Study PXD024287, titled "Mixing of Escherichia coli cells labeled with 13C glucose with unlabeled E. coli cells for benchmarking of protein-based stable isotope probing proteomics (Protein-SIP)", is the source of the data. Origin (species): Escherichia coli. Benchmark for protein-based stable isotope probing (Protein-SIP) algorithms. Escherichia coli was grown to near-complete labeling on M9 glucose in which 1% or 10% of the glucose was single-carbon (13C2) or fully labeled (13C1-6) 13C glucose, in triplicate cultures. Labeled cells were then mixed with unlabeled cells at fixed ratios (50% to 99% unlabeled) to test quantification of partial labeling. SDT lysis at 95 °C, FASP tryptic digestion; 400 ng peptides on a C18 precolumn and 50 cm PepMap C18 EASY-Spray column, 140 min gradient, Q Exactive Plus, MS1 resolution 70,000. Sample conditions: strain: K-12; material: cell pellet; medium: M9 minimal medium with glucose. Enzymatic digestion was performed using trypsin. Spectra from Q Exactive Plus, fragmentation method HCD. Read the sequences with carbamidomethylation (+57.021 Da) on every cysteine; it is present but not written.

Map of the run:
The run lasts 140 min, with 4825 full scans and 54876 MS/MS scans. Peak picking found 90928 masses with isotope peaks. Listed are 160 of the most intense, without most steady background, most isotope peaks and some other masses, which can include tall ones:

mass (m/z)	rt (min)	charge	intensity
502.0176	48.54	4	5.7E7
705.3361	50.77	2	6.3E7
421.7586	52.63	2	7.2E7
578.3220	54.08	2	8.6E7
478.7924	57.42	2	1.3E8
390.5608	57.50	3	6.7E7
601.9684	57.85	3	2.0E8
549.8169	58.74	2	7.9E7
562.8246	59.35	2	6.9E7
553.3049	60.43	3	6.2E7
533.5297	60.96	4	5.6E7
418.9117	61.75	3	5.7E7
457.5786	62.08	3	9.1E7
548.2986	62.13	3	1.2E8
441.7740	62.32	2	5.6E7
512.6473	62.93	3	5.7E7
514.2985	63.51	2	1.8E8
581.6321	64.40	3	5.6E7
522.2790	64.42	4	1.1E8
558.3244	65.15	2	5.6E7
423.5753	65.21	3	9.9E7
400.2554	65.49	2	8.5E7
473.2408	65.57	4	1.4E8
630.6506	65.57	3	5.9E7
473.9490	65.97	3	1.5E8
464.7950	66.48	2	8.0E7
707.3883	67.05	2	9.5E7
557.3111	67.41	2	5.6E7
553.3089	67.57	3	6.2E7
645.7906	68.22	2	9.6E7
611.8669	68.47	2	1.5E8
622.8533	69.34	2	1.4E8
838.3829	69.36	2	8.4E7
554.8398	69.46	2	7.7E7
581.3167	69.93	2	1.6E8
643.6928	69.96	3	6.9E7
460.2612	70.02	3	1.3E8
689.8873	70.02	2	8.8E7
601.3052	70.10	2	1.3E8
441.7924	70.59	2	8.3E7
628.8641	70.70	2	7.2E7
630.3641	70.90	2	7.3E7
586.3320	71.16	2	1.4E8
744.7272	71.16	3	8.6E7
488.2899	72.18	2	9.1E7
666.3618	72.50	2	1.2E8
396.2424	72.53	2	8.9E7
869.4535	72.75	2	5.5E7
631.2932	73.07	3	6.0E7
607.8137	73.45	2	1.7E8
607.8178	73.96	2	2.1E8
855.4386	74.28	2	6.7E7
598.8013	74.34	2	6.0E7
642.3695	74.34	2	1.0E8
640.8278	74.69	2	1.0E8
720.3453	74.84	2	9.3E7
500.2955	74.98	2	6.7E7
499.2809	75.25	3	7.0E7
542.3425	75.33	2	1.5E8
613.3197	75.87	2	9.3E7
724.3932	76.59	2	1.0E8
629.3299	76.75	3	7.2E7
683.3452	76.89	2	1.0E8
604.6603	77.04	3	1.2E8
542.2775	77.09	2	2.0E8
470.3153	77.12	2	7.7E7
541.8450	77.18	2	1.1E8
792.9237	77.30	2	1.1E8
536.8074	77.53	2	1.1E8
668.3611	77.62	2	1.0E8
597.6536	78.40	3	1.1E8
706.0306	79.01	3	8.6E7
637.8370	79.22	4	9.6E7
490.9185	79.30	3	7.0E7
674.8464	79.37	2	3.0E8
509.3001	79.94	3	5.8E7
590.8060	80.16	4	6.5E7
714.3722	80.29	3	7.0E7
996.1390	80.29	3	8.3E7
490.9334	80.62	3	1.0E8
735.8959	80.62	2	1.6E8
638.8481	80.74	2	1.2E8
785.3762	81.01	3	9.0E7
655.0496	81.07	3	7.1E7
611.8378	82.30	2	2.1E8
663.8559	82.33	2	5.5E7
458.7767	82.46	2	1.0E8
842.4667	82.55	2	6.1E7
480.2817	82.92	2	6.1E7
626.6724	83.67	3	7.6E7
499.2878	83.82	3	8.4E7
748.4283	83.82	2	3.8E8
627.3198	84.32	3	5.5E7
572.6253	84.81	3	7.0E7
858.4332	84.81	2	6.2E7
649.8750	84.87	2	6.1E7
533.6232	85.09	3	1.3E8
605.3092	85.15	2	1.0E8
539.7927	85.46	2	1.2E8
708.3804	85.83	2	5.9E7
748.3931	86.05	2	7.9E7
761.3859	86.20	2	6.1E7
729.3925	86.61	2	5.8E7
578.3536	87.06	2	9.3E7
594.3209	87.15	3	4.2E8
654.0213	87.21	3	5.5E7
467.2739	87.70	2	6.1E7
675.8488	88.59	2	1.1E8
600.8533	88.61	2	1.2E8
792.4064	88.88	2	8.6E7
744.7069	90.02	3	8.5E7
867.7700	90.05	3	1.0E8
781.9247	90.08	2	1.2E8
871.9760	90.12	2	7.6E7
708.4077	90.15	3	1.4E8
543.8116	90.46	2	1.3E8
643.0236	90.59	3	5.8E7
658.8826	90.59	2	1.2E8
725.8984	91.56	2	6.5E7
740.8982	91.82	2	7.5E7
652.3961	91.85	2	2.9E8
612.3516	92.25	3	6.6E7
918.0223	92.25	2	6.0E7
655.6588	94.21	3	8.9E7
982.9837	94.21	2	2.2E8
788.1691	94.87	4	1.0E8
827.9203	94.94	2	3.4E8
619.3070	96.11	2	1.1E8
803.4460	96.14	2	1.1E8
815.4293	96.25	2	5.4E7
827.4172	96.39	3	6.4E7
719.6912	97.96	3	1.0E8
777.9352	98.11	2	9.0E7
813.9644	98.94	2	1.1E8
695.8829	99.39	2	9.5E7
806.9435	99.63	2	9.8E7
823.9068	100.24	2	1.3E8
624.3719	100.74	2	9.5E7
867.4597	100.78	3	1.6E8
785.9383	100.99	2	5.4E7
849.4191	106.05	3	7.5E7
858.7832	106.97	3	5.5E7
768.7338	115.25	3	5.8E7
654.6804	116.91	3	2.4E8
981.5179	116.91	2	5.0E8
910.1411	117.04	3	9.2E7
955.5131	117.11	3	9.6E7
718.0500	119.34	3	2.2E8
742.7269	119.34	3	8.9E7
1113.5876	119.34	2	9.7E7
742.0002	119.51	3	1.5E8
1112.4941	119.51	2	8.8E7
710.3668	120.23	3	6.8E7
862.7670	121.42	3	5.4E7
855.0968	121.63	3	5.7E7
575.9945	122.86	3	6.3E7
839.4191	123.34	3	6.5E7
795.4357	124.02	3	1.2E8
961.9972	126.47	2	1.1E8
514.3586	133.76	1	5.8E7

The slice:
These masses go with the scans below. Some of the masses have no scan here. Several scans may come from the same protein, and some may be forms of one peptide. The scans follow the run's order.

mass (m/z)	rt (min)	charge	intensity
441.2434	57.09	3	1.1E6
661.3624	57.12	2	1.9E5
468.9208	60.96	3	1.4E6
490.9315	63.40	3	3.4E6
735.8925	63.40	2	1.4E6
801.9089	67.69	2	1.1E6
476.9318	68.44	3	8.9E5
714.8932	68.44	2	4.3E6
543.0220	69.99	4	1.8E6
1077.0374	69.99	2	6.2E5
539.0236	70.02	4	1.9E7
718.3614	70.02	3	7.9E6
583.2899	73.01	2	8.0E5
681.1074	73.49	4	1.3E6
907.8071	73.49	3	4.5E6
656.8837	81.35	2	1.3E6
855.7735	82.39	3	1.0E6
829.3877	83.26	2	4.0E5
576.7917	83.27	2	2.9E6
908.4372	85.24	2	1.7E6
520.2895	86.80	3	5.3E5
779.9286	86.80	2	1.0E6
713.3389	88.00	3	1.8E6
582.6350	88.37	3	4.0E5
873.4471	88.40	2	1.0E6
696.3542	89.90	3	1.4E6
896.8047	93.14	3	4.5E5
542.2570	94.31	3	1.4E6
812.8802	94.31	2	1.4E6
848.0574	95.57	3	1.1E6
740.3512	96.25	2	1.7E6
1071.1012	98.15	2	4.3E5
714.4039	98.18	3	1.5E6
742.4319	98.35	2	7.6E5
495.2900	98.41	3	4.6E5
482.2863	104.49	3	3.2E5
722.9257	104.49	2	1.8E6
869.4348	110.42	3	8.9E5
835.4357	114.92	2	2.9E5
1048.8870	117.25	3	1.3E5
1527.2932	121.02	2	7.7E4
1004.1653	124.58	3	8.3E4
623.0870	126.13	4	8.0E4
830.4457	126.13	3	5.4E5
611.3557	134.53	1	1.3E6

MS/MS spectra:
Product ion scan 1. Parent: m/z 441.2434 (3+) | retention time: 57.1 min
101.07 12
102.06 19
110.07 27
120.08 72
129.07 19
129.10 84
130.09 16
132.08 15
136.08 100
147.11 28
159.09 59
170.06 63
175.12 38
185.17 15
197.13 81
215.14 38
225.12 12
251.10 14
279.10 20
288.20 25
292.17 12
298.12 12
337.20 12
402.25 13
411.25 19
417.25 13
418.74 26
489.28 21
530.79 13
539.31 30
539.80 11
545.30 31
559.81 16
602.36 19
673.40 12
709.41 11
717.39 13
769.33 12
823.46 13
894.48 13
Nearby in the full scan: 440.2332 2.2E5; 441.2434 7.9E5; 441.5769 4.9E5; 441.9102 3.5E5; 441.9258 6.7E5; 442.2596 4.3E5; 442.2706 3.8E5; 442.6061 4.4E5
Fragment annotation: y1 +R (175.12), y3 +HV (411.25), y4 +Q (539.31), y6 +GI (709.41), y7 +N (823.46), y8 +A (894.48), y10-NH3++ (559.81), b2-NH3 (298.12), imm(Q) (101.07), imm(H) (110.07), imm(W) (159.09)
Possible identities:
1) WQIANGIQHVR, 0.98

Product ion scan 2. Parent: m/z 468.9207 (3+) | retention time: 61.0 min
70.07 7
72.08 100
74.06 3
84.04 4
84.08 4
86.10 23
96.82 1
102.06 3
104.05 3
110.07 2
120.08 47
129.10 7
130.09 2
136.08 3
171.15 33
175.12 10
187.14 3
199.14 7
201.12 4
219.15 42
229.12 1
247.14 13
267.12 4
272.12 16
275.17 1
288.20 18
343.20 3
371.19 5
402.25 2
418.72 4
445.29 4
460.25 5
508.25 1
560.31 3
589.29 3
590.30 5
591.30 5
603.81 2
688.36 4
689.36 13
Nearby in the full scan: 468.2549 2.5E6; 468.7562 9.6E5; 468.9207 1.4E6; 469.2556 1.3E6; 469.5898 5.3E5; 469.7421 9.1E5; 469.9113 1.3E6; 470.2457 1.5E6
Fragment annotation: y1 +R (175.12), y4 +AAK (445.29), y5 +D (560.31), y6 +E (689.36), y7++ +F (418.72), y11++ (603.81), b2 +VV (199.14), b4 +GD (371.19), a2 (171.15), a4 (343.20), internal VF-CO (219.15), internal VF (247.14), internal VGD (272.12), imm(V) (72.08), imm(E-H2O) (84.04), imm(K-NH3) (84.08), imm(E) (102.06), imm(F) (120.08)
Possible identities:
1) VVGDVVFEDAAKR, 0.99

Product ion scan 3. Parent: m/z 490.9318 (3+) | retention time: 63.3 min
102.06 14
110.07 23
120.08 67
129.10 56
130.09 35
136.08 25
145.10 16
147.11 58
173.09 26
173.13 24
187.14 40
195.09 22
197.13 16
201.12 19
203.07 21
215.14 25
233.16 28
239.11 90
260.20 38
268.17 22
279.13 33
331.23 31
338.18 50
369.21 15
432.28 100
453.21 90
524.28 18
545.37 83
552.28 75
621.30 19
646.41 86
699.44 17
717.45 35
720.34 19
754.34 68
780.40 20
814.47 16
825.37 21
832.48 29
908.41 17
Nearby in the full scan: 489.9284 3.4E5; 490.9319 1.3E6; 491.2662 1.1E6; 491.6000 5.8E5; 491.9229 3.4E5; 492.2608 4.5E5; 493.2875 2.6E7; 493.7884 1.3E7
Fragment annotation: y1 +K (147.11), y2 +L (260.20), y3 +A (331.23), y4 +T (432.28), y5 +L (545.37), y6 +T (646.41), y7 +A (717.45), y8 +D (832.48), b2 +TH (239.11), b3 +V (338.18), b4 +D (453.21), b5 +V (552.28), b7 +SD (754.34), b8 +A (825.37), y1-H2O (129.10), y1-NH3 (130.09), y7-H2O (699.44), b6-H2O (621.30), b9-H2O (908.41), a5 (524.28), internal AT-CO (145.10), internal AT (173.09), internal TL-CO (187.14), internal TL-H2O (197.13), internal SD (203.07), internal TL (215.14), imm(H) (110.07)
Possible identities:
1) THVDVSDATLTALK, 0.99

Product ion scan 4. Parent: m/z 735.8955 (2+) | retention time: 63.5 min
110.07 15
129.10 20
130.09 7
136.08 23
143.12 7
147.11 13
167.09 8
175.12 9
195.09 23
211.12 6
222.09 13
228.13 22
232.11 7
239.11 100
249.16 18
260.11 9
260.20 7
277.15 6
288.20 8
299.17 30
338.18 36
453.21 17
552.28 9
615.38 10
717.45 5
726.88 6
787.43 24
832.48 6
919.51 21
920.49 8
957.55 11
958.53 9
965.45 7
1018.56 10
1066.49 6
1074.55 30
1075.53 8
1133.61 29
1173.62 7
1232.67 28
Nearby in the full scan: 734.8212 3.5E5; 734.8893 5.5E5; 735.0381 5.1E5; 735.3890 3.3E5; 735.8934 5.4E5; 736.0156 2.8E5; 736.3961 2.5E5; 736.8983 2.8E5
Same neutral mass as scan 3, at another charge and at about the same time. The peaks in common include that scan's b2, b3, b4, b5, y1, y2, y7 and y8.
Fragment annotation: y1 +K (147.11), y2 +L (260.20), y7 (717.45), y8 +D (832.48), y9 +S (919.51), y11 +DV (1133.61), y12 +V (1232.67), b2 +TH (239.11), b3 +V (338.18), b4 +D (453.21), b5 +V (552.28), y1-H2O (129.10), y1-NH3 (130.09), a2 (211.12), imm(H) (110.07)
Possible identities:
1) THVDVSDATLTALK, 0.99

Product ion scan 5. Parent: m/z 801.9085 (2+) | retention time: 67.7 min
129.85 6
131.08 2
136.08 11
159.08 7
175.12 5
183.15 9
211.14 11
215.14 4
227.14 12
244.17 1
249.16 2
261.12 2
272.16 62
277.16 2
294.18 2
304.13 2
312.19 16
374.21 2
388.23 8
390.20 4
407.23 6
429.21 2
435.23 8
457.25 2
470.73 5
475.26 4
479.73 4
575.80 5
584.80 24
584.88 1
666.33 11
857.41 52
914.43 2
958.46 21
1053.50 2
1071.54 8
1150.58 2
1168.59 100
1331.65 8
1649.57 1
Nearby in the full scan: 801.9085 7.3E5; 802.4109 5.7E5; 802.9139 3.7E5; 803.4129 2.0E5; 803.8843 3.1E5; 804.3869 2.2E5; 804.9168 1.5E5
Fragment annotation: y1 +R (175.12), y4 +AAA (388.23), y8 (857.41), y8++ (429.21), y9 +T (958.46), y9++ (479.73), y10 +L (1071.54), y11 +P (1168.59), y11++ (584.80), y12 +Y (1331.65), y12++ (666.33), b2 +SA (159.08), b3 +I (272.16), b4 +Y (435.23), y9-H2O++ (470.73), y11-H2O (1150.58), y11-H2O++ (575.80), a2 (131.08), a3 (244.17), a4 (407.23), internal PL-CO (183.15), internal PL (211.14), internal LT (215.14), internal IY-CO (249.16), internal YP (261.12), internal IY (277.16), internal PLT-H2O (294.18), internal PLT (312.19), internal IYP (374.21), internal YPLT (475.26), imm(Y) (136.08)
Possible identities:
1) SAIYPLTPEQDAAAR, 0.99

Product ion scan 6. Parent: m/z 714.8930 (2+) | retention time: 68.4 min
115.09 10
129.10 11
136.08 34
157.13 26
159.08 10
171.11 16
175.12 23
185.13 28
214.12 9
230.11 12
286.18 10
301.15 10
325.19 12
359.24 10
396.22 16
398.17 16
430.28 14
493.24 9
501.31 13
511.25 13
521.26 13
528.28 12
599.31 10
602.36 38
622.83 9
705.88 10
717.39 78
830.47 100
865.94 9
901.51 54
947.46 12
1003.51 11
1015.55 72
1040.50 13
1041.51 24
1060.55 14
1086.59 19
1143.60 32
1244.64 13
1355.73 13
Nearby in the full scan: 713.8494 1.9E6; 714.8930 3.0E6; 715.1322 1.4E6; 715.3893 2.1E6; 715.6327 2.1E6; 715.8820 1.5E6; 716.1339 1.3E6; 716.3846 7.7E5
Fragment annotation: y1 +R (175.12), y3 +AI (359.24), y4 +A (430.28), y5 +A (501.31), y6 +T (602.36), y7 +D (717.39), y8 +L (830.47), y9 +A (901.51), y10 +N (1015.55), y11 +A (1086.59), y12 +G (1143.60), y13++ +T (622.83), b2 +LA (185.13), b3 +T (286.18), b6 +GAN (528.28), b7 +A (599.31), b4-H2O (325.19), b5-H2O (396.22), b6-NH3 (511.25), a2 (157.13), precursor-H2O++ (705.88), internal TG (159.08), internal AAA (214.12), internal ATG (230.11), internal ATGA (301.15)
Possible identities:
1) LATGANALDTAAAIR, 0.99

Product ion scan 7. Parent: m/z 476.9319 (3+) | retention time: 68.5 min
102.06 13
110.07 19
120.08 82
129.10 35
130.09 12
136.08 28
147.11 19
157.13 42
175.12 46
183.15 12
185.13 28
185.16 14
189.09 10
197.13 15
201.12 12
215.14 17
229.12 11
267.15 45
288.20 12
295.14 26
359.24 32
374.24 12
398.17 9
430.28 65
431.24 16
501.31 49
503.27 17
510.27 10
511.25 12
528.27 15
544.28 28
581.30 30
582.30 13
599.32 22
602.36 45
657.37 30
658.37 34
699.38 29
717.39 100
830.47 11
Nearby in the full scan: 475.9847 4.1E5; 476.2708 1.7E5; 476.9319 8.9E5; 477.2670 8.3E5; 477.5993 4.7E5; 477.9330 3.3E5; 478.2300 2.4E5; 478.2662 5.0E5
The same neutral mass as scan 6, at another charge and at about the same time. The peaks in common include that scan's b6, b7, y1, y3, y5, y6, y7 and y8.
Fragment annotation: y1 +R (175.12), y2 +I (288.20), y3 +A (359.24), y5 +AA (501.31), y6 +T (602.36), y7 +D (717.39), y8 +L (830.47), b2 +LA (185.13), b6 (528.27), b7 +A (599.32), y7-H2O (699.38), b6-H2O (510.27), b6-NH3 (511.25), b7-H2O (581.30), a2 (157.13), internal LD-CO (201.12), internal LD (229.12)
Possible identities:
1) LATGANALDTAAAIR, 0.99

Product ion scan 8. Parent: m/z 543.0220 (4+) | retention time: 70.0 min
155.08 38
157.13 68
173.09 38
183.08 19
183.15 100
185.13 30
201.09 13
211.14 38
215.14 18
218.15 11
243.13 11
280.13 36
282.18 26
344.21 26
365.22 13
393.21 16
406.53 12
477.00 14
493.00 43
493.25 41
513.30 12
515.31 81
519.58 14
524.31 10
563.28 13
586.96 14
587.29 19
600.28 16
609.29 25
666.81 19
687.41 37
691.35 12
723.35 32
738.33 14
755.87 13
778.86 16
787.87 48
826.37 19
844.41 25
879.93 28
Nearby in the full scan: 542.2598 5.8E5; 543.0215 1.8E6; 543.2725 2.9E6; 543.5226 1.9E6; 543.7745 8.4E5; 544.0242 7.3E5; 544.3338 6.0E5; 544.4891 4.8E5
Fragment annotation: y2 +AK (218.15), y6 (738.33), y10++ (609.29), y10+++ (406.53), y11++ +D (666.81), y12++ +L (723.35), y13++ +E (787.87), y14++ +I (844.41), y14+++ (563.28), y15++ +A (879.93), y15+++ (586.96), y17++++ +PL (493.00), b2 +EA (201.09), y12-CH4SO++ (691.35), y13-CH4SO++ (755.87), y13-H2O++ (778.86), b2-H2O (183.08), b3-H2O (280.13), b4-H2O (393.21), a2 (173.09), internal LA-CO (157.13), internal PL-CO (183.15), internal LA (185.13), internal PL (211.14), internal IE-CO (215.14), internal IE (243.13), internal APL (282.18), internal PLAIE (524.31), y17++++ isotope (493.25), y15+++ isotope (587.29)
Possible identities:
1) EAPLAIELDHDKVMNM[+15.9949]QAK, 0.65
2) EAPLAIELDHDKVM[+15.9949]NMQAK, 0.30

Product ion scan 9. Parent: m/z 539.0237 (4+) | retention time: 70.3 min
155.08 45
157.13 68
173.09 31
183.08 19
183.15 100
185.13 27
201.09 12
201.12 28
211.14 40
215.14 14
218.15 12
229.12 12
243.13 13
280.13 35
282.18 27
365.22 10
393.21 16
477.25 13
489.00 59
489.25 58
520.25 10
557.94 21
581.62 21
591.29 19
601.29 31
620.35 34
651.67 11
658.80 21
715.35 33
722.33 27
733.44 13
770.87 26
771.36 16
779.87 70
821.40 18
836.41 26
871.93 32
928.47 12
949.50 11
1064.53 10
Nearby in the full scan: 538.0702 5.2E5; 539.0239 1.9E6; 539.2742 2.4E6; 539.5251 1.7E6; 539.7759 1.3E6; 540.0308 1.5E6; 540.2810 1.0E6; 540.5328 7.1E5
Fragment annotation: y2 +AK (218.15), y4 +MQ (477.25), y5 +N (591.29), y6 +M (722.33), y7 +V (821.40), y8 +K (949.50), y9 +D (1064.53), y10++ +H (601.29), y11++ +D (658.80), y12++ +L (715.35), y13++ +E (779.87), y13+++ (520.25), y14++ +I (836.41), y14+++ (557.94), y15++ +A (871.93), y15+++ (581.62), y16++ +L (928.47), y17+++ +P (651.67), y17++++ (489.00), b2 +EA (201.09), y2-NH3 (201.12), y13-H2O++ (770.87), y13-NH3++ (771.36), b2-H2O (183.08), b3-H2O (280.13), b4-H2O (393.21), a2 (173.09), internal LA-CO (157.13), internal PL-CO (183.15), internal LA (185.13), internal PL (211.14), internal IE-CO (215.14), internal LD (229.12), internal IE (243.13), internal APL (282.18), y17++++ isotope (489.25)
Possible identities:
1) EAPLAIELDHDKVMNMQAK, 0.99

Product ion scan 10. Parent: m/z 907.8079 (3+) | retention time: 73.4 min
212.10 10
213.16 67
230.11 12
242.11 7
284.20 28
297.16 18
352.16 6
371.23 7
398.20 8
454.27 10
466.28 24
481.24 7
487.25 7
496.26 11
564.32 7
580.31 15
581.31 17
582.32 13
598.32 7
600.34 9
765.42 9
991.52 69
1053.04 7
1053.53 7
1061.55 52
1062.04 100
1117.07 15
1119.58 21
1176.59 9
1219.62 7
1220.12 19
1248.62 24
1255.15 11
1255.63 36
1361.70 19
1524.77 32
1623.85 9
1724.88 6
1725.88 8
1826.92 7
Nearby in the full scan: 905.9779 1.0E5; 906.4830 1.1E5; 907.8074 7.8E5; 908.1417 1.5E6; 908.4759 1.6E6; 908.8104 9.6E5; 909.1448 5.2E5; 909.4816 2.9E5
Fragment annotation: y3 +YKR (466.28), y4 +D (581.31), y6 +AI (765.42), y8 +PE (991.52), y8++ (496.26), y9 +Q (1119.58), y10 +E (1248.62), y11 +L (1361.70), y12 +Y (1524.77), y13 +V (1623.85), y14 +T (1724.88), y18++ (1061.55), y21++ +STQ (1219.62), b2 +VI (213.16), b3 +A (284.20), b4 +S (371.23), b6 +TQ (600.34), y18-NH3++ (1053.04), y19-NH3++ (1117.07), b5-H2O (454.27), b6-H2O (582.32), internal TQ-H2O (212.10), internal TQ (230.11), internal QPA (297.16), internal TQPA (398.20), internal PAQTTV (598.32), y18++ isotope (1062.04), y21++ isotope (1220.12), y14 isotope (1725.88)
Possible identities:
1) VIASTQPAQTTVYLEQPEAIDYKR, 0.99

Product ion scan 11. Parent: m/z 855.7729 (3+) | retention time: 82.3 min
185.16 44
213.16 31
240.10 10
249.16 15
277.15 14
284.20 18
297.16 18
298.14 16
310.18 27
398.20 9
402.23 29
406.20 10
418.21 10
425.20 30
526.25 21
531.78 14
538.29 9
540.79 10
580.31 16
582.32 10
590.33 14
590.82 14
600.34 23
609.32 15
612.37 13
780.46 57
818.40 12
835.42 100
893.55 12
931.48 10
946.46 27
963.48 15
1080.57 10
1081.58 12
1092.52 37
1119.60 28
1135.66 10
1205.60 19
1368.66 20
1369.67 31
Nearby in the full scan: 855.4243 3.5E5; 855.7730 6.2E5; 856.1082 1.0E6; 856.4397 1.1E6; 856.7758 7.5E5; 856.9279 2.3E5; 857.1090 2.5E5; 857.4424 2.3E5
Compared with scan 10, the neutral mass is about 156.11 Da lighter. The peaks in common include scan 10's b2, b3 and b6. Moved by the same mass, divided by the ion's charge: scan 10's y3 to 310.18 (y2 here), y4 to 425.20 (y3 here), y6 to 609.32 (y5 here), y8 to 835.42 (y7 here), y8++ to 418.21 (y7++ here).
Fragment annotation: y2 +YK (310.18), y3 +D (425.20), y4 +I (538.29), y5 +A (609.32), y7 +PE (835.42), y7++ (418.21), y8 +Q (963.48), y9 +E (1092.52), y10 +L (1205.60), y11 +Y (1368.66), b2 +VI (213.16), b3 +A (284.20), b6 +STQ (600.34), y7-NH3 (818.40), y8-NH3 (946.46), b6-H2O (582.32), b11-H2O (1080.57), a2 (185.16), internal YL-CO (249.16), internal YL (277.15), internal QPA (297.16), internal PEA (298.14), internal TQPA (398.20), internal YLE (406.20), internal PEAID (526.25), b11-H2O isotope (1081.58), y11 isotope (1369.67)
Possible identities:
1) VIASTQPAQTTVYLEQPEAIDYK, 0.99
Probably co-isolated: VVM[+15.9949]TEELLPAPIPASK, charge 2, m/z 855.97; its peaks: y4 (402.23), y6 (612.37), y8 (780.46), b8 (931.48), y11 (1135.66)

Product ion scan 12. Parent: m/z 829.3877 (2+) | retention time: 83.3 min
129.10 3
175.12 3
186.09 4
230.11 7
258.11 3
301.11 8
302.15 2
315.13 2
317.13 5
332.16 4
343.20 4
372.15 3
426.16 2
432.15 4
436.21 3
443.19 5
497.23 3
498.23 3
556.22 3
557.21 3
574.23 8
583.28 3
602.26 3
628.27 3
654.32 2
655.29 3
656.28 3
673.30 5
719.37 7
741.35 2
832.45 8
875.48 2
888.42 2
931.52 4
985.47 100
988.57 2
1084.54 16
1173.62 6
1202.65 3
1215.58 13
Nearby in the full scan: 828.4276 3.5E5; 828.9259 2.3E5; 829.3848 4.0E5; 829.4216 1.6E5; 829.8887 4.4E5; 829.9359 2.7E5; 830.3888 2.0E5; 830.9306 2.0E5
Fragment annotation: y1 +R (175.12), y4 +SSS (436.21), y5 +F (583.28), y6 +A (654.32), y7 +S (741.35), y8 +F (888.42), y9 +P (985.47), y10 +V (1084.54), y11 +M (1215.58), b3 +AAD (258.11), b4 +G (315.13), b5 +Q (443.19), b6 +M (574.23), b7 +V (673.30), y3-NH3 (332.16), b5-NH3 (426.16), b6-H2O (556.22), b7-H2O (655.29), a3 (230.11), internal GQ (186.09), internal DGQ (301.11), internal GQM (317.13), internal ADGQ (372.15), internal DGQM (432.15)
Possible identities:
1) AADGQMVPFSAFSSSR, 0.99

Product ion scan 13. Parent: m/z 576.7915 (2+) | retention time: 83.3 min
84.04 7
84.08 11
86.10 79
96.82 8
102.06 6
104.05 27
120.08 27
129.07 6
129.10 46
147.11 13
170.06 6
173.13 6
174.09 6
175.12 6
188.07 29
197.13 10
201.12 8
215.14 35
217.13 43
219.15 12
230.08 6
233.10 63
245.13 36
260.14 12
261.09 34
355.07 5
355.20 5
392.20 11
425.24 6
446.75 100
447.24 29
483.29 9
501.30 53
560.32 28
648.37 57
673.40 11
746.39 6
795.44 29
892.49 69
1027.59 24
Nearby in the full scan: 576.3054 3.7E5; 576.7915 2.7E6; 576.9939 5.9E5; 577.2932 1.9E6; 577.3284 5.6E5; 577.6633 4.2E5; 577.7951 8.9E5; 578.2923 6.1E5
Fragment annotation: y1 +K (147.11), y5 (501.30), y6 +F (648.37), y7 +F (795.44), y8 +P (892.49), y8++ (446.75), b2 +ME (261.09), y1-H2O (129.10), y5-H2O (483.29), a2 (233.10), internal PF-CO (217.13), internal PF (245.13), internal PSGL (355.20), internal PFF (392.20), imm(E-H2O) (84.04), imm(K-NH3) (84.08), imm(L/I) (86.10), imm(E) (102.06), imm(M) (104.05), imm(F) (120.08)
Possible identities:
1) MEPFFPSGLK, 0.99

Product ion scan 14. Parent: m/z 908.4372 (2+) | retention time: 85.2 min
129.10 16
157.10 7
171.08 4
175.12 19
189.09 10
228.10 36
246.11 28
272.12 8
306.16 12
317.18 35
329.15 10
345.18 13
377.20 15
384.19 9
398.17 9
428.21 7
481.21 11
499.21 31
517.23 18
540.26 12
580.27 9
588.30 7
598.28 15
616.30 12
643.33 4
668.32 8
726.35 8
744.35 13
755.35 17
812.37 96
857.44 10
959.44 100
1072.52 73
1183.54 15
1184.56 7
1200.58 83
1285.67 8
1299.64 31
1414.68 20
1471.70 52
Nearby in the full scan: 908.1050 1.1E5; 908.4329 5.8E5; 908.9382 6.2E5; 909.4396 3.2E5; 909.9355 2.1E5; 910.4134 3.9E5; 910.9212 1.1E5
Fragment annotation: y1 +R (175.12), y2 +M (306.16), y3 +A (377.20), y4 +Y (540.26), y5 +Q (668.32), y6 +S (755.35), y7 +G (812.37), y8 +F (959.44), y9 +L (1072.52), y10 +Q (1200.58), y11 +V (1299.64), y12 +D (1414.68), y13 +G (1471.70), b2 +TS (189.09), b3 +G (246.11), b4 +V (345.18), b6 +GD (517.23), b7 +V (616.30), b8 +Q (744.35), b9 +L (857.44), b2-H2O (171.08), b3-H2O (228.10), b5-H2O (384.19), b6-H2O (499.21), b7-H2O (598.28), b8-H2O (726.35), a4 (317.18), a7 (588.30), internal GV-CO (129.10), internal GV (157.10), internal VGD (272.12), internal GVGD (329.15)
Possible identities:
1) TSGVGDVQLFGSQYAMR, 0.99

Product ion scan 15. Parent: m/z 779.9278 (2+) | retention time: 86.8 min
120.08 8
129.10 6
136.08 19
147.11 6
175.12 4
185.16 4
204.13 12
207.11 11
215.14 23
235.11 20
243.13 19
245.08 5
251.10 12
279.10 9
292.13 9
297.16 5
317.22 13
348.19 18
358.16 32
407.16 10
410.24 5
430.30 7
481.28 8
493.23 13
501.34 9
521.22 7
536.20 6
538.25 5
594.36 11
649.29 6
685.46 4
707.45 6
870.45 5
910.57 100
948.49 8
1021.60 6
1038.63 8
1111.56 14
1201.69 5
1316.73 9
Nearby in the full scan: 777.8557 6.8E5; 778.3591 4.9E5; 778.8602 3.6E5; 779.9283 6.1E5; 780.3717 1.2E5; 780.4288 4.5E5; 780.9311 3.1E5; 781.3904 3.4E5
Fragment annotation: y1 +K (147.11), y2 +G (204.13), y3 +L (317.22), y4 +I (430.30), y5 +A (501.34), y7 +AL (685.46), y9 +PQ (910.57), y10 +Q (1038.63), y11 +Y (1201.69), y12 +D (1316.73), b2 +IE (243.13), b3 +D (358.16), b4 +Y (521.22), b5 +Q (649.29), y1-H2O (129.10), y10-NH3 (1021.60), b10-H2O (1111.56), a2 (215.14), a4 (493.23), internal ED (245.08), internal DY-CO (251.10), internal DY (279.10), internal YQ (292.13), internal PQA (297.16), internal DYQ (407.16), internal PQAL (410.24), internal PQALA (481.28), internal EDYQ (536.20), internal PQALAI (594.36), imm(Y) (136.08)
Possible identities:
1) IEDYQPQALAILGK, 0.99

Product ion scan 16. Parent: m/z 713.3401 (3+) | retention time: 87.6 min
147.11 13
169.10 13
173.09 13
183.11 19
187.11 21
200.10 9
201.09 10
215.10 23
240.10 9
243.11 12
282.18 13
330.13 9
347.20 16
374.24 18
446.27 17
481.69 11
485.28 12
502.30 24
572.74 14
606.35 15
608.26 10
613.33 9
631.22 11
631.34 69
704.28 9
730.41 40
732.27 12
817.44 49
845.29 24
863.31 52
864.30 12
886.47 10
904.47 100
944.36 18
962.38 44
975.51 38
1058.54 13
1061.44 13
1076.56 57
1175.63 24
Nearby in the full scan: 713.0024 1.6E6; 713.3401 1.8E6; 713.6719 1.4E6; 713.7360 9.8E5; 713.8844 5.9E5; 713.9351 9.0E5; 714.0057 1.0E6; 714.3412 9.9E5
Fragment annotation: no assignments
Possible identities: none found

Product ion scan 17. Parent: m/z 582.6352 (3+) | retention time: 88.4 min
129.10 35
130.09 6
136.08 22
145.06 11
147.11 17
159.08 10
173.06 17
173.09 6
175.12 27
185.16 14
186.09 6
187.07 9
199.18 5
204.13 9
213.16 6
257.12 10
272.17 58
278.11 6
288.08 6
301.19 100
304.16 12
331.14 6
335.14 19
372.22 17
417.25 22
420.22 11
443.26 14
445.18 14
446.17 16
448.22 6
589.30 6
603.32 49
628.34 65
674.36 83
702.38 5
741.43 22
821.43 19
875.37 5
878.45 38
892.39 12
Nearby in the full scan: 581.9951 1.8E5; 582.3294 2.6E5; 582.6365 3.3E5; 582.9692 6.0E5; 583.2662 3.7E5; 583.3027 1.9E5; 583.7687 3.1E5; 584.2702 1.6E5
Fragment annotation: y1 +K (147.11), y2 +G (204.13), y3 +P (301.19), y4 +A (372.22), y5 +A (443.26), y7 +GQ (628.34), y8 +L (741.43), b2 +YN (278.11), b3 +G (335.14), b4 +L (448.22), b8 (892.39), y1-H2O (129.10), y1-NH3 (130.09), b8-NH3 (875.37), a4 (420.22), internal GQA (257.12), internal PSME (445.18), imm(Y) (136.08)
Possible identities:
1) YNGLPSMEILGQAAPGK, 0.99
Probably co-isolated: DGDGFAWIER, charge 2, m/z 583.27; its peaks: b2 (173.06), y1 (175.12), b3 (288.08), y2 (304.16), y3 (417.25), y4 (603.32), y5 (674.36), y6 (821.43), y7 (878.45)

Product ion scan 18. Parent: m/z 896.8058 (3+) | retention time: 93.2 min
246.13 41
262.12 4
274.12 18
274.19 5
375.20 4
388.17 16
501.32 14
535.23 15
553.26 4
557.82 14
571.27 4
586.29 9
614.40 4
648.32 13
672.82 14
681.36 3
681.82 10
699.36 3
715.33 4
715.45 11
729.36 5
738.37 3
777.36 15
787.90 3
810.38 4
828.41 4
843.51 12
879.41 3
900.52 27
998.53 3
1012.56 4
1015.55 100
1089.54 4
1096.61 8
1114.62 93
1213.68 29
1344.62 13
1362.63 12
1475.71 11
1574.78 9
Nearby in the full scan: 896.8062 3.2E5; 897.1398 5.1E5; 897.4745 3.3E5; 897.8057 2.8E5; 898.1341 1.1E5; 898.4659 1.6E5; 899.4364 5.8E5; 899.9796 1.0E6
Fragment annotation: y2 +VR (274.19), y4 +NL (501.32), y5 +I (614.40), y6 +T (715.45), y7 +Q (843.51), y8 +G (900.52), y9 +N[+0.9840] (1015.55), y10 +V (1114.62), y10++ (557.82), y11 +V (1213.68), b2 +CI (274.12), b3 +N (388.17), b4 +F (535.23), b5 +L (648.32), b6 +E (777.36), b9 +KPS (1089.54), b12 +EGS (1362.63), b12++ (681.82), b13 +I (1475.71), b13++ (738.37), b14 +V (1574.78), b14++ (787.90), y9-NH3 (998.53), y10-H2O (1096.61), b12-H2O (1344.62), b12-H2O++ (672.82), b13-H2O++ (729.36), a2 (246.13), internal NF (262.12), internal INF (375.20), internal PSEGSI (571.27)
Possible identities:
1) CINFLEKPSEGSIVVN[+0.9840]GQTINLVR, 0.99

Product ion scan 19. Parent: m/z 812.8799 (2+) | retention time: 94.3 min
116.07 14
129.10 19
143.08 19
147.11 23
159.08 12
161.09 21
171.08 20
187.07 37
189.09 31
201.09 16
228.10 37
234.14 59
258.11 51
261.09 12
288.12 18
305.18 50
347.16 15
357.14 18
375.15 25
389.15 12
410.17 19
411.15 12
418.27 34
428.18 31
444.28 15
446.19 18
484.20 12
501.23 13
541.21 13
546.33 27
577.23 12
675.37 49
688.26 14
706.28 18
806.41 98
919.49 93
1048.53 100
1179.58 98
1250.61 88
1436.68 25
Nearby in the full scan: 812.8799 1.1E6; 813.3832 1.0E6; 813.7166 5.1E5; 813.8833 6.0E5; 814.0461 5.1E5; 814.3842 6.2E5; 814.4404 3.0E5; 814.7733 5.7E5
Fragment annotation: y1 +K (147.11), y2 +S (234.14), y3 +A (305.18), y4 +L (418.27), y5 +Q (546.33), y6 +E (675.37), y7 +M (806.41), y8 +L (919.49), y9 +E (1048.53), y10 +M (1179.58), y11 +A (1250.61), y13 +GE (1436.68), b2 +ST (189.09), b4 +GE (375.15), b5 +A (446.19), b6 +M (577.23), b7 +E (706.28), y1-H2O (129.10), b2-H2O (171.08), b3-H2O (228.10), b4-H2O (357.14), b5-H2O (428.18), b7-H2O (688.26), a2 (161.09), a4 (347.16), internal TG (159.08), internal GE (187.07), internal EA (201.09), internal EQ (258.11), internal ME (261.09), internal TGE (288.12), internal MEQ (389.15)
Possible identities:
1) STGEAMELMEQLASK, 0.99

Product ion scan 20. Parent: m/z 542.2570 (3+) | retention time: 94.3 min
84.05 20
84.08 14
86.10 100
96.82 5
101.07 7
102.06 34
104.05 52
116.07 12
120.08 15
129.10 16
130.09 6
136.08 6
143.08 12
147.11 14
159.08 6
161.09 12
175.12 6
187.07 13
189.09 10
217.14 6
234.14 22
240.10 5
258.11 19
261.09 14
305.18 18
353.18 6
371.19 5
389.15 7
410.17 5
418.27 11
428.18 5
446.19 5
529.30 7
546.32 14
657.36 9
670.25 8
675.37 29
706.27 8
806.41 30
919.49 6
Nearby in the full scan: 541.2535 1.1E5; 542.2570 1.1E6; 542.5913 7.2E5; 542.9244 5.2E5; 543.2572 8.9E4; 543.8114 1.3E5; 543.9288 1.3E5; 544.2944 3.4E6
The same neutral mass as scan 19, in a different charge state and at about the same time. Shared peaks include that scan's y1, y2, y3, y4, y5, y6, y7 and y8.
Fragment annotation: y1 +K (147.11), y2 +S (234.14), y3 +A (305.18), y4 +L (418.27), y5 +Q (546.32), y6 +E (675.37), y7 +M (806.41), y8 +L (919.49), b2 +ST (189.09), b5 +GEA (446.19), b7 +ME (706.27), y1-H2O (129.10), y1-NH3 (130.09), y5-NH3 (529.30), y6-H2O (657.36), b5-H2O (428.18), a2 (161.09), internal TG (159.08), internal GE (187.07), internal EQ-H2O (240.10), internal EQ (258.11), internal ME (261.09), internal EQL-H2O (353.18), internal EQL (371.19), internal MEQ (389.15), imm(E-H2O) (84.05), imm(K-NH3) (84.08), imm(L/I) (86.10), imm(Q) (101.07), imm(E) (102.06), imm(M) (104.05)
Possible identities:
1) STGEAMELMEQLASK, 0.99

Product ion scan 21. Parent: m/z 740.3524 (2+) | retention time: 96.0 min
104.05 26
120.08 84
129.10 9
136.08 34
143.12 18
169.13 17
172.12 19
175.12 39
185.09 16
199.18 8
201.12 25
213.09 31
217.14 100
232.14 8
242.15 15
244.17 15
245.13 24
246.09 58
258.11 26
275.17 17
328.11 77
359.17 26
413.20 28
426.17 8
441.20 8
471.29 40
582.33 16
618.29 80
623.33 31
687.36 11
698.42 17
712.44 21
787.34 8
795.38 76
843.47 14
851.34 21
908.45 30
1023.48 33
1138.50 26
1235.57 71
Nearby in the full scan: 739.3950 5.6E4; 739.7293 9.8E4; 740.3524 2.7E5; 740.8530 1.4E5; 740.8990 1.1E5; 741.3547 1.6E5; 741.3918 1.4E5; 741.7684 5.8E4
Fragment annotation: y1 +R (175.12), y4 +WYV (623.33), y6 +GD (795.38), y7 +I (908.45), y8 +D (1023.48), y9 +D (1138.50), y10 +P (1235.57), y10++ (618.29), b2 +ML (245.13), a2 (217.14), internal PD-CO (185.09), internal PD (213.09), internal PDD (328.11), internal LPDD (441.20), imm(M) (104.05), imm(Y) (136.08)
Possible identities:
1) MLPDDIGDWYVR, 0.99

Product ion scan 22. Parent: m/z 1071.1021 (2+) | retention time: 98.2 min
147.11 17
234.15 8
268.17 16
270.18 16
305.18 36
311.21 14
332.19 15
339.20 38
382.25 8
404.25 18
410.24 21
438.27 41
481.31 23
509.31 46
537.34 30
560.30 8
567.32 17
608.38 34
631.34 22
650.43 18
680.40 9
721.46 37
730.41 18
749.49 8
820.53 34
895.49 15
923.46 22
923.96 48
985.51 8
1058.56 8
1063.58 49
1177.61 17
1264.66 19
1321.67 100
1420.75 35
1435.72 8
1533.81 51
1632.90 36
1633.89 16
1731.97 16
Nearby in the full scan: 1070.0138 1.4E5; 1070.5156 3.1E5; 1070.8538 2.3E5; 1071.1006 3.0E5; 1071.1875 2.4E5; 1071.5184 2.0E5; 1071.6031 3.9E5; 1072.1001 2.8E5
Fragment annotation: y1 +K (147.11), y2 +S (234.15), y3 +A (305.18), y4 +V (404.25), y5 +Y (567.32), y6 +I (680.40), y8 +SQ (895.49), y10 +PA (1063.58), y11 +N (1177.61), y12 +S (1264.66), y13 +G (1321.67), y14 +V (1420.75), y15 +L (1533.81), y16 +V (1632.90), y17 +V (1731.97), b4 (339.20), b5 +A (410.24), b6 +V (509.31), b7 +V (608.38), b8 +L (721.46), b9 +V (820.53), a4 (311.21), a5 (382.25), a6 (481.31), internal PGL (268.17), internal AVV (270.18), internal PGLAV (438.27), internal PGLAVV (537.34)
Possible identities:
1) APGLAVVLVGSNPASQIYVASK, 0.99

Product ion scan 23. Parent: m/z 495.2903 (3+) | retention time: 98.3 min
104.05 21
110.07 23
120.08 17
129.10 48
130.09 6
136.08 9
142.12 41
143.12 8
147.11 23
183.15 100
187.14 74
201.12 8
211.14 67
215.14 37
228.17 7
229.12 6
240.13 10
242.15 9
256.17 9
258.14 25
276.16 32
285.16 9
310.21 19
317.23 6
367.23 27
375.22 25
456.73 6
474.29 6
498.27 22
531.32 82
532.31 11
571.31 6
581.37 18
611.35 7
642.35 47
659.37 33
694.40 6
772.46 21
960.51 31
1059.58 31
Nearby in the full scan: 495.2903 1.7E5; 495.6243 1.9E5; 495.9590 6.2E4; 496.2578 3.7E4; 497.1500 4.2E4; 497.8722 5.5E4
Fragment annotation: y1 +K (147.11), y2 +E (276.16), y3 +V (375.22), y4 +V (474.29), y5 +G (531.32), y6 +Q (659.37), y7 +L (772.46), y9 +GM (960.51), y10 +V (1059.58), b2 +IT (215.14), b6 (581.37), y1-H2O (129.10), y1-NH3 (130.09), y2-H2O (258.14), y6-NH3 (642.35), b7-H2O (694.40), a2 (187.14), internal PI-CO (183.15), internal VE-CO (201.12), internal PI (211.14), internal VE (229.12), internal LQ (242.15), internal GVV (256.17), internal QGV (285.16), internal PIV (310.21), internal PIVG (367.23), internal PIVGM (498.27), internal PIVGML (611.35), imm(M) (104.05)
Possible identities:
1) ITPIVGMLQGVVEK, 0.99

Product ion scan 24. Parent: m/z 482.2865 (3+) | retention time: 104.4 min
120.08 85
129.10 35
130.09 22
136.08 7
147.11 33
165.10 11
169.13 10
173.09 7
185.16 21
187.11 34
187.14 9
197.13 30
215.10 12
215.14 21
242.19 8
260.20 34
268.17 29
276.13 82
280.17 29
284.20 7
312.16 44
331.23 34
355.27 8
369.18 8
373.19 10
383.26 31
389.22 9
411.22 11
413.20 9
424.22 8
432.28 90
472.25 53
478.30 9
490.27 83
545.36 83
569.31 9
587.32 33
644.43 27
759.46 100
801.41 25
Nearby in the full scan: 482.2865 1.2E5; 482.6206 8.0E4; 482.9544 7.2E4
Fragment annotation: y1 +K (147.11), y2 +I (260.20), y3 +A (331.23), y4 +T (432.28), y5 +I (545.36), y6 +V (644.43), y7 +D (759.46), y9++ +PV (478.30), b2 +FQ (276.13), b3 +L (389.22), b4 +T (490.27), b5 +P (587.32), b7 +VD (801.41), y1-H2O (129.10), y1-NH3 (130.09), y2-H2O (242.19), b4-H2O (472.25), b5-H2O (569.31), internal PV-CO (169.13), internal TA (173.09), internal VD-CO (187.11), internal LT-CO (187.14), internal PV (197.13), internal VD (215.10), internal LT (215.14), internal PVD (312.16), internal PVDV (411.22), imm(F) (120.08)
Possible identities:
1) FQLTPVDVITAIK, 0.99

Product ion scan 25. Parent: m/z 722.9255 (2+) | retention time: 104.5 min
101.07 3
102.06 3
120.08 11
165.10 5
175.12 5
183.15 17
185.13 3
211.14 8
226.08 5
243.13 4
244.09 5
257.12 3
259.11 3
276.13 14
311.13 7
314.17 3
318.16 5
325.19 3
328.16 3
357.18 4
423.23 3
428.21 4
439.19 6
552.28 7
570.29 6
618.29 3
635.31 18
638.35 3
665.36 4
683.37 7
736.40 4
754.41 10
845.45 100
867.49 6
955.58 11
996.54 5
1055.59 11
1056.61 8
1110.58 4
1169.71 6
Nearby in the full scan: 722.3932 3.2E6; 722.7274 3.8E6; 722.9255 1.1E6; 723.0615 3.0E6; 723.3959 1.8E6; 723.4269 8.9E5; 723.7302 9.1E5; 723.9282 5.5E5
Fragment annotation: y9 (955.58), y11 +LT (1169.71), b2 +FQ (276.13), b2-NH3 (259.11), b5-NH3 (570.29), b9-NH3 (996.54), imm(Q) (101.07), imm(F) (120.08)
Possible identities:
1) FQLTPVDVITAIK, 0.60
Probably co-isolated: EAQQLLALENPLPLPAYER, charge 3, m/z 722.39; its peaks: y1 (175.12), y5 (635.31), b6 (683.37), b7 (754.41), y7 (845.45), b8 (867.49), y9 (1055.59), b10 (1110.58)

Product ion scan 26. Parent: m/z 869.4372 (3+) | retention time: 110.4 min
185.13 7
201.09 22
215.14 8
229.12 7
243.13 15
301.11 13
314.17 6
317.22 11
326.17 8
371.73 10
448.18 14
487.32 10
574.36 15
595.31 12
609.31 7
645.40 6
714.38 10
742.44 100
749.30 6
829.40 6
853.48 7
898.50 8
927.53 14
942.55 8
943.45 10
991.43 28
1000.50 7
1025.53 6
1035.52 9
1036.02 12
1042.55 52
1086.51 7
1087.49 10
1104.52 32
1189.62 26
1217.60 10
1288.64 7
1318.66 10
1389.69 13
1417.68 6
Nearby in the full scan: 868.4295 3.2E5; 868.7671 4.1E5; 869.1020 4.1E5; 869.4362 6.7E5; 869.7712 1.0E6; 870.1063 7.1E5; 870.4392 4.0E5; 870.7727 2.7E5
Fragment annotation: y3 +GIK (317.22), y5 +GL (487.32), y6 +S (574.36), y8 +PA (742.44), y8++ (371.73), y10 +GQ (927.53), y11 +N[+0.9840] (1042.55), y12 +F (1189.62), y12++ (595.31), y13 +E (1318.66), y14 +A (1389.69), b2 +IE (243.13), b9 (991.43), b10 +I (1104.52), b11 +I (1217.60), b12 +A (1288.64), b13 +E (1417.68), y9-NH3 (853.48), b10-H2O (1086.51), b10-NH3 (1087.49), a2 (215.14), internal IA (185.13), internal AE (201.09), internal DI (229.12), internal GEN (301.11), internal IAE (314.17), internal FN[+0.9840]GQ (448.18)
Possible identities:
1) IELGGENYDIIAEFN[+0.9840]GQPASGLGIK, 0.99

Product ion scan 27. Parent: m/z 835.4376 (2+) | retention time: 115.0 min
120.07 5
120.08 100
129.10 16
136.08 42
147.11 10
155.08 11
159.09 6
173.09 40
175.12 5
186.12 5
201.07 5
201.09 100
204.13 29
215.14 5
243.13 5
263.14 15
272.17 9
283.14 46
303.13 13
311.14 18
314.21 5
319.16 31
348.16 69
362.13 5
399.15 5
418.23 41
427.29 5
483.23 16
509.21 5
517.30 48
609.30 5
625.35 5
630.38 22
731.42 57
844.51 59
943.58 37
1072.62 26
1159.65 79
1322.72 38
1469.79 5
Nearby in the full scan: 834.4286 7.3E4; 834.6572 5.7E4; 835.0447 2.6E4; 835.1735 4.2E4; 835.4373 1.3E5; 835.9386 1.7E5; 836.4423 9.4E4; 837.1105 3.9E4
Fragment annotation: y1 +K (147.11), y2 +G (204.13), y3 +D (319.16), y4 +V (418.23), y5 +V (517.30), y6 +I (630.38), y7 +T (731.42), y8 +L (844.51), y9 +V (943.58), y10 +E (1072.62), y11 +S (1159.65), y12 +Y (1322.72), y13 +F (1469.79), b2 +AE (201.09), b3 +F (348.16), y1-H2O (129.10), y2-H2O (186.12), a2 (173.09), internal LT (215.14), internal FY-CO (283.14), internal FY (311.14), internal VLT (314.21), internal VLTI (427.29), imm(F) (120.08), imm(Y) (136.08)
Possible identities:
1) AEFYSEVLTIVVDGK, 0.99

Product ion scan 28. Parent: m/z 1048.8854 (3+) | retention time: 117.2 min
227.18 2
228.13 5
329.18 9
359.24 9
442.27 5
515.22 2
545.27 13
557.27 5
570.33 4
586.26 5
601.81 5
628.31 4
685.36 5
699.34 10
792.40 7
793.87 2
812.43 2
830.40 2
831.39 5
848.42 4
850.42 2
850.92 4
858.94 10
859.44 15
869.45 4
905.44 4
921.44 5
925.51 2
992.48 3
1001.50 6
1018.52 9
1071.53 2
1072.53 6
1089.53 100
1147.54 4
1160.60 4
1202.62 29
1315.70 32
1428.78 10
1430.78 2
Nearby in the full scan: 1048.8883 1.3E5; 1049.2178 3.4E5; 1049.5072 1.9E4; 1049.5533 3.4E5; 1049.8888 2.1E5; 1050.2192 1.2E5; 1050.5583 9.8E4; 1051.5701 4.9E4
Fragment annotation: y3 +ALR (359.24), y7 (792.40), y8 +E (921.44), y9 +A (992.48), y10 +P (1089.53), y10++ (545.27), y11 +L (1202.62), y11++ (601.81), y12 +I (1315.70), y13 +I (1428.78), b3 +TLN (329.18), b4 +L (442.27), b5 +Q (570.33), b6 +D (685.36), b7 +Y (848.42), b8 +G (905.44), b9 +I (1018.52), b11 +AA (1160.60), b7-H2O (830.40), b7-NH3 (831.39), b9-NH3 (1001.50), b10-NH3 (1072.53), internal LI (227.18), internal LN (228.13)
Possible identities:
1) TLNLQDYGIAAGNSANLIILPAENGFDALR, 0.99

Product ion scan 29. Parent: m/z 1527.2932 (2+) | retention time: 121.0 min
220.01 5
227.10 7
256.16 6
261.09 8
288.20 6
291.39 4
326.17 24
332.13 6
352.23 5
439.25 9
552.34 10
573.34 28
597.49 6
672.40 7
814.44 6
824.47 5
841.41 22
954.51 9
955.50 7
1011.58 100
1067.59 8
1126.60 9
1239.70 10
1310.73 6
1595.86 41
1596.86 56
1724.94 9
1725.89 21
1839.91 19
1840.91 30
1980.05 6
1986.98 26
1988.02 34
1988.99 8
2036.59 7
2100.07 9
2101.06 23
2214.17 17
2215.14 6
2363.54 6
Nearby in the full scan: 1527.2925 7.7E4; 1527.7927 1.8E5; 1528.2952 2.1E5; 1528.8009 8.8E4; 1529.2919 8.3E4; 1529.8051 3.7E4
Fragment annotation: y2 +LR (288.20), y5 +GEV (573.34), y6 +V (672.40), y9 +PEL (1011.58), y10 +D (1126.60), y11 +L (1239.70), y12 +A (1310.73), y15 +PTS (1595.86), y16 +E (1724.94), y17 +D (1839.91), y18 +F (1986.98), y19 +L (2100.07), b3 +ALA (256.16), b8 (841.41), b9 +L (954.51), b10 +L (1067.59), internal EP (227.10), internal ME (261.09), internal PEV (326.17), internal AME (332.13), internal PEVL (439.25), internal PEVLL (552.34), y15 isotope (1596.86), y17 isotope (1840.91)
Possible identities:
1) ALAMEPEVLLFDEPTSALDPELVGEVLR, 0.99

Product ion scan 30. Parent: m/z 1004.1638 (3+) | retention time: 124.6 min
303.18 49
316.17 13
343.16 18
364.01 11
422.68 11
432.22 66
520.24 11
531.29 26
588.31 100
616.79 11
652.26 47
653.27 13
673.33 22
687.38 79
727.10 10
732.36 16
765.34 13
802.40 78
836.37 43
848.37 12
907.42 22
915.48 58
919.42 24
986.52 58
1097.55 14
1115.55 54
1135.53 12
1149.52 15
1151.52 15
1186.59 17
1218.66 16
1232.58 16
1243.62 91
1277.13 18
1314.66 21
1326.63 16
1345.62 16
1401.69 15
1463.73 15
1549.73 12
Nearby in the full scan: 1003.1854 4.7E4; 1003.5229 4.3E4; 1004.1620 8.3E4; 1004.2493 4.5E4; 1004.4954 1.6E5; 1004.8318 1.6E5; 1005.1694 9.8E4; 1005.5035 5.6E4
Fragment annotation: y2 +QR (303.18), y3 +E (432.22), y4 +V (531.29), y5 +G (588.31), y6 +V (687.38), y7 +D (802.40), y8 +L (915.48), y9 +A (986.52), y10 +E (1115.55), y11 +A (1186.59), y12 +G (1243.62), y13 +A (1314.66), y14 +S (1401.69), b5 (520.24), b8 +QAE (848.37), b9 +A (919.42), b11 +MV (1149.52), y10-H2O (1097.55), b12-H2O (1232.58), b13-H2O (1345.62)
Possible identities:
1) AFTEAQAEAMVTIVFSAGAEALDVGVEQR, 0.99

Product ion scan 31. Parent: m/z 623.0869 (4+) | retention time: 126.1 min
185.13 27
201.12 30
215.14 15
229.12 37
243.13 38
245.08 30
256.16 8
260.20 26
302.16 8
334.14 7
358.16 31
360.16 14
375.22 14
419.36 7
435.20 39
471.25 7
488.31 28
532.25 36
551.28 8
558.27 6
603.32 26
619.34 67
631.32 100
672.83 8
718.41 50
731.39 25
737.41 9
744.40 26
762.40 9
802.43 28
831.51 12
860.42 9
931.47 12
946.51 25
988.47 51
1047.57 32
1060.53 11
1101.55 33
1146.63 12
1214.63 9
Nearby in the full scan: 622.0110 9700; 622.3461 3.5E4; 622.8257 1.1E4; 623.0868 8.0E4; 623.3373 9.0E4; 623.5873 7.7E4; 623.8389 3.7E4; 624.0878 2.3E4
Fragment annotation: y2 +LK (260.20), y3 +D (375.22), y4 +L (488.31), y5 +M (619.34), y6 +V (718.41), y7 +L (831.51), y8 +D (946.51), y9 +T (1047.57), y10 +V (1146.63), b3 +RYD (435.20), b4 +P (532.25), b5 +V (631.32), b6 +I (744.40), b8 +DE (988.47), b9 +L (1101.55), b9++ (551.28), b10 +L (1214.63), b2-H2O (302.16), a5 (603.32), internal VT (201.12), internal EL-CO (215.14), internal ID (229.12), internal EL (243.13), internal DE (245.08), internal IDE (358.16), internal MLD (360.16)
Possible identities:
1) RYDPVIDELLEVTDLVMLDLK, 0.99

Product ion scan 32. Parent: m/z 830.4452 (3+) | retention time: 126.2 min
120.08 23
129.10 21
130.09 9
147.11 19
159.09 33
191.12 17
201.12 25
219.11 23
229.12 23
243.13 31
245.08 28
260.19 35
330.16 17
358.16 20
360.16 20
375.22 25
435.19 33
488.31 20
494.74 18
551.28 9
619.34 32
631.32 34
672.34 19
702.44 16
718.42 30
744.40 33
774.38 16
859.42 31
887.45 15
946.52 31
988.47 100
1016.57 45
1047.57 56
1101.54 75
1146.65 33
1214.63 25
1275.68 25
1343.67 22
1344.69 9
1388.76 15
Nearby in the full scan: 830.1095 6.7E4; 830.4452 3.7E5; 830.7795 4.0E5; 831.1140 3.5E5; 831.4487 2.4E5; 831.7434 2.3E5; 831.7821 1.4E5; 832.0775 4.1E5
The same neutral mass as scan 31, in a different charge state and at about the same time. Recurring here: that scan's y2, y3, y4, y5, y6, y8, y9 and y10.
Fragment annotation: y1 +K (147.11), y2 +L (260.19), y3 +D (375.22), y4 +L (488.31), y5 +M (619.34), y6 +V (718.42), y8 +DL (946.52), y9 +T (1047.57), y10 +V (1146.65), y11 +E (1275.68), y12 +L (1388.76), b3 +RYD (435.19), b5 +PV (631.32), b6 +I (744.40), b7 +D (859.42), b8 +E (988.47), b8++ (494.74), b9 +L (1101.54), b9++ (551.28), b10 +L (1214.63), b11 +E (1343.67), b11++ (672.34), y1-H2O (129.10), y1-NH3 (130.09), internal VT (201.12), internal ID (229.12), internal EL (243.13), internal DE (245.08), internal EVT (330.16), internal IDE (358.16), internal MLD (360.16)
Possible identities:
1) RYDPVIDELLEVTDLVMLDLK, 0.99

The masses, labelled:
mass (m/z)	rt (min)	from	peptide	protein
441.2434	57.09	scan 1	WQIANGIQHVR	codA
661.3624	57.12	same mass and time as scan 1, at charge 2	WQIANGIQHVR	codA
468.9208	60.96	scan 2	VVGDVVFEDAAKR	folD
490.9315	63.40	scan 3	THVDVSDATLTALK	codA
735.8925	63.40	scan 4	THVDVSDATLTALK	codA
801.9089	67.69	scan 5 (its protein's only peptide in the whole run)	SAIYPLTPEQDAAAR	msrA (rests on one peptide)
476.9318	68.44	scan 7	LATGANALDTAAAIR	acrB
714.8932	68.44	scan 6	LATGANALDTAAAIR	acrB
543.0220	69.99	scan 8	EAPLAIELDHDKVMNM[+15.9949]QAK (site uncertain)	rplY
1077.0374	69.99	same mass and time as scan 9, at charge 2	EAPLAIELDHDKVMNMQAK	rplY
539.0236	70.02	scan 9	EAPLAIELDHDKVMNMQAK	rplY
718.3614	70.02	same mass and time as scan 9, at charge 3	EAPLAIELDHDKVMNMQAK	rplY
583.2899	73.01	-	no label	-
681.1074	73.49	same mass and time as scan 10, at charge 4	VIASTQPAQTTVYLEQPEAIDYKR	codA
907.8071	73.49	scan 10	VIASTQPAQTTVYLEQPEAIDYKR	codA
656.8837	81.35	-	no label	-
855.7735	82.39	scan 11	VIASTQPAQTTVYLEQPEAIDYK	codA
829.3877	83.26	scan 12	AADGQMVPFSAFSSSR	acrB
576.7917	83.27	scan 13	MEPFFPSGLK	acrB
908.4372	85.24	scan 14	TSGVGDVQLFGSQYAMR	acrB
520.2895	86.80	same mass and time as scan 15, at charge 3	IEDYQPQALAILGK	mug
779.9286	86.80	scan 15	IEDYQPQALAILGK	mug
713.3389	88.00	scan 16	no label	-
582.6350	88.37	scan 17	YNGLPSMEILGQAAPGK	acrB
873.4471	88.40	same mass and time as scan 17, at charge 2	YNGLPSMEILGQAAPGK	acrB
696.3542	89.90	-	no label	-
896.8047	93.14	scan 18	CINFLEKPSEGSIVVN[+0.9840]GQTINLVR	hisP
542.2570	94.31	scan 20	STGEAMELMEQLASK	acrB
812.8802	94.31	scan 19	STGEAMELMEQLASK	acrB
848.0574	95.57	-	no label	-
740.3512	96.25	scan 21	MLPDDIGDWYVR	acrB
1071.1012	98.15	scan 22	APGLAVVLVGSNPASQIYVASK	folD
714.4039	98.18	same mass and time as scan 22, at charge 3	APGLAVVLVGSNPASQIYVASK	folD
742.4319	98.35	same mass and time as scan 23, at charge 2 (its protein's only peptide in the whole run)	ITPIVGMLQGVVEK	rlmM (rests on one peptide)
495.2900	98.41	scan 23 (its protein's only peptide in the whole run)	ITPIVGMLQGVVEK	rlmM (rests on one peptide)
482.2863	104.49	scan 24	FQLTPVDVITAIK	acrB
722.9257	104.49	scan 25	FQLTPVDVITAIK (uncertain)	acrB, if the peptide is right
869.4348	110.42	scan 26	IELGGENYDIIAEFN[+0.9840]GQPASGLGIK	acrB
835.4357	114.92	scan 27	AEFYSEVLTIVVDGK	rplY
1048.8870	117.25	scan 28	TLNLQDYGIAAGNSANLIILPAENGFDALR	codA
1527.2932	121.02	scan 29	ALAMEPEVLLFDEPTSALDPELVGEVLR	hisP
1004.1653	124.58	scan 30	AFTEAQAEAMVTIVFSAGAEALDVGVEQR	fabR
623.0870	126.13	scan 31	RYDPVIDELLEVTDLVMLDLK	pflA
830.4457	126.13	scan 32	RYDPVIDELLEVTDLVMLDLK	pflA
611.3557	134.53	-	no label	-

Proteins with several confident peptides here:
- Scans 1, 3, 4, 10, 11 and 28: 5 peptides of Cytosine deaminase (codA, P25524). These scans cover residues 111-135, 361-390 and 404-427 of its 427 residues.
- Scans 2 and 22: 2 peptides of Bifunctional protein FolD (folD, Q8XCT6). These scans cover residues 33-54 and 240-252 of its 288 residues.
- Scans 6, 7, 12, 13, 14, 17, 19, 20, 21, 24 and 26: 9 peptides of Multidrug efflux pump subunit AcrB (acrB, P31224). These scans cover residues 169-185, 196-208, 268-307, 313-322, 781-808 and 819-850 of its 1049 residues. Scan 25 may belong here too.
- Scans 8, 9 and 27: 2 peptides of Large ribosomal subunit protein bL25 (rplY, P68919). These scans cover residues 35-68 of its 94 residues.
- Scans 18 and 29: 2 peptides of Histidine/lysine/arginine/ornithine transport ATP-binding protein HisP (hisP, P07109). These scans cover residues 50-73 and 166-193 of its 257 residues.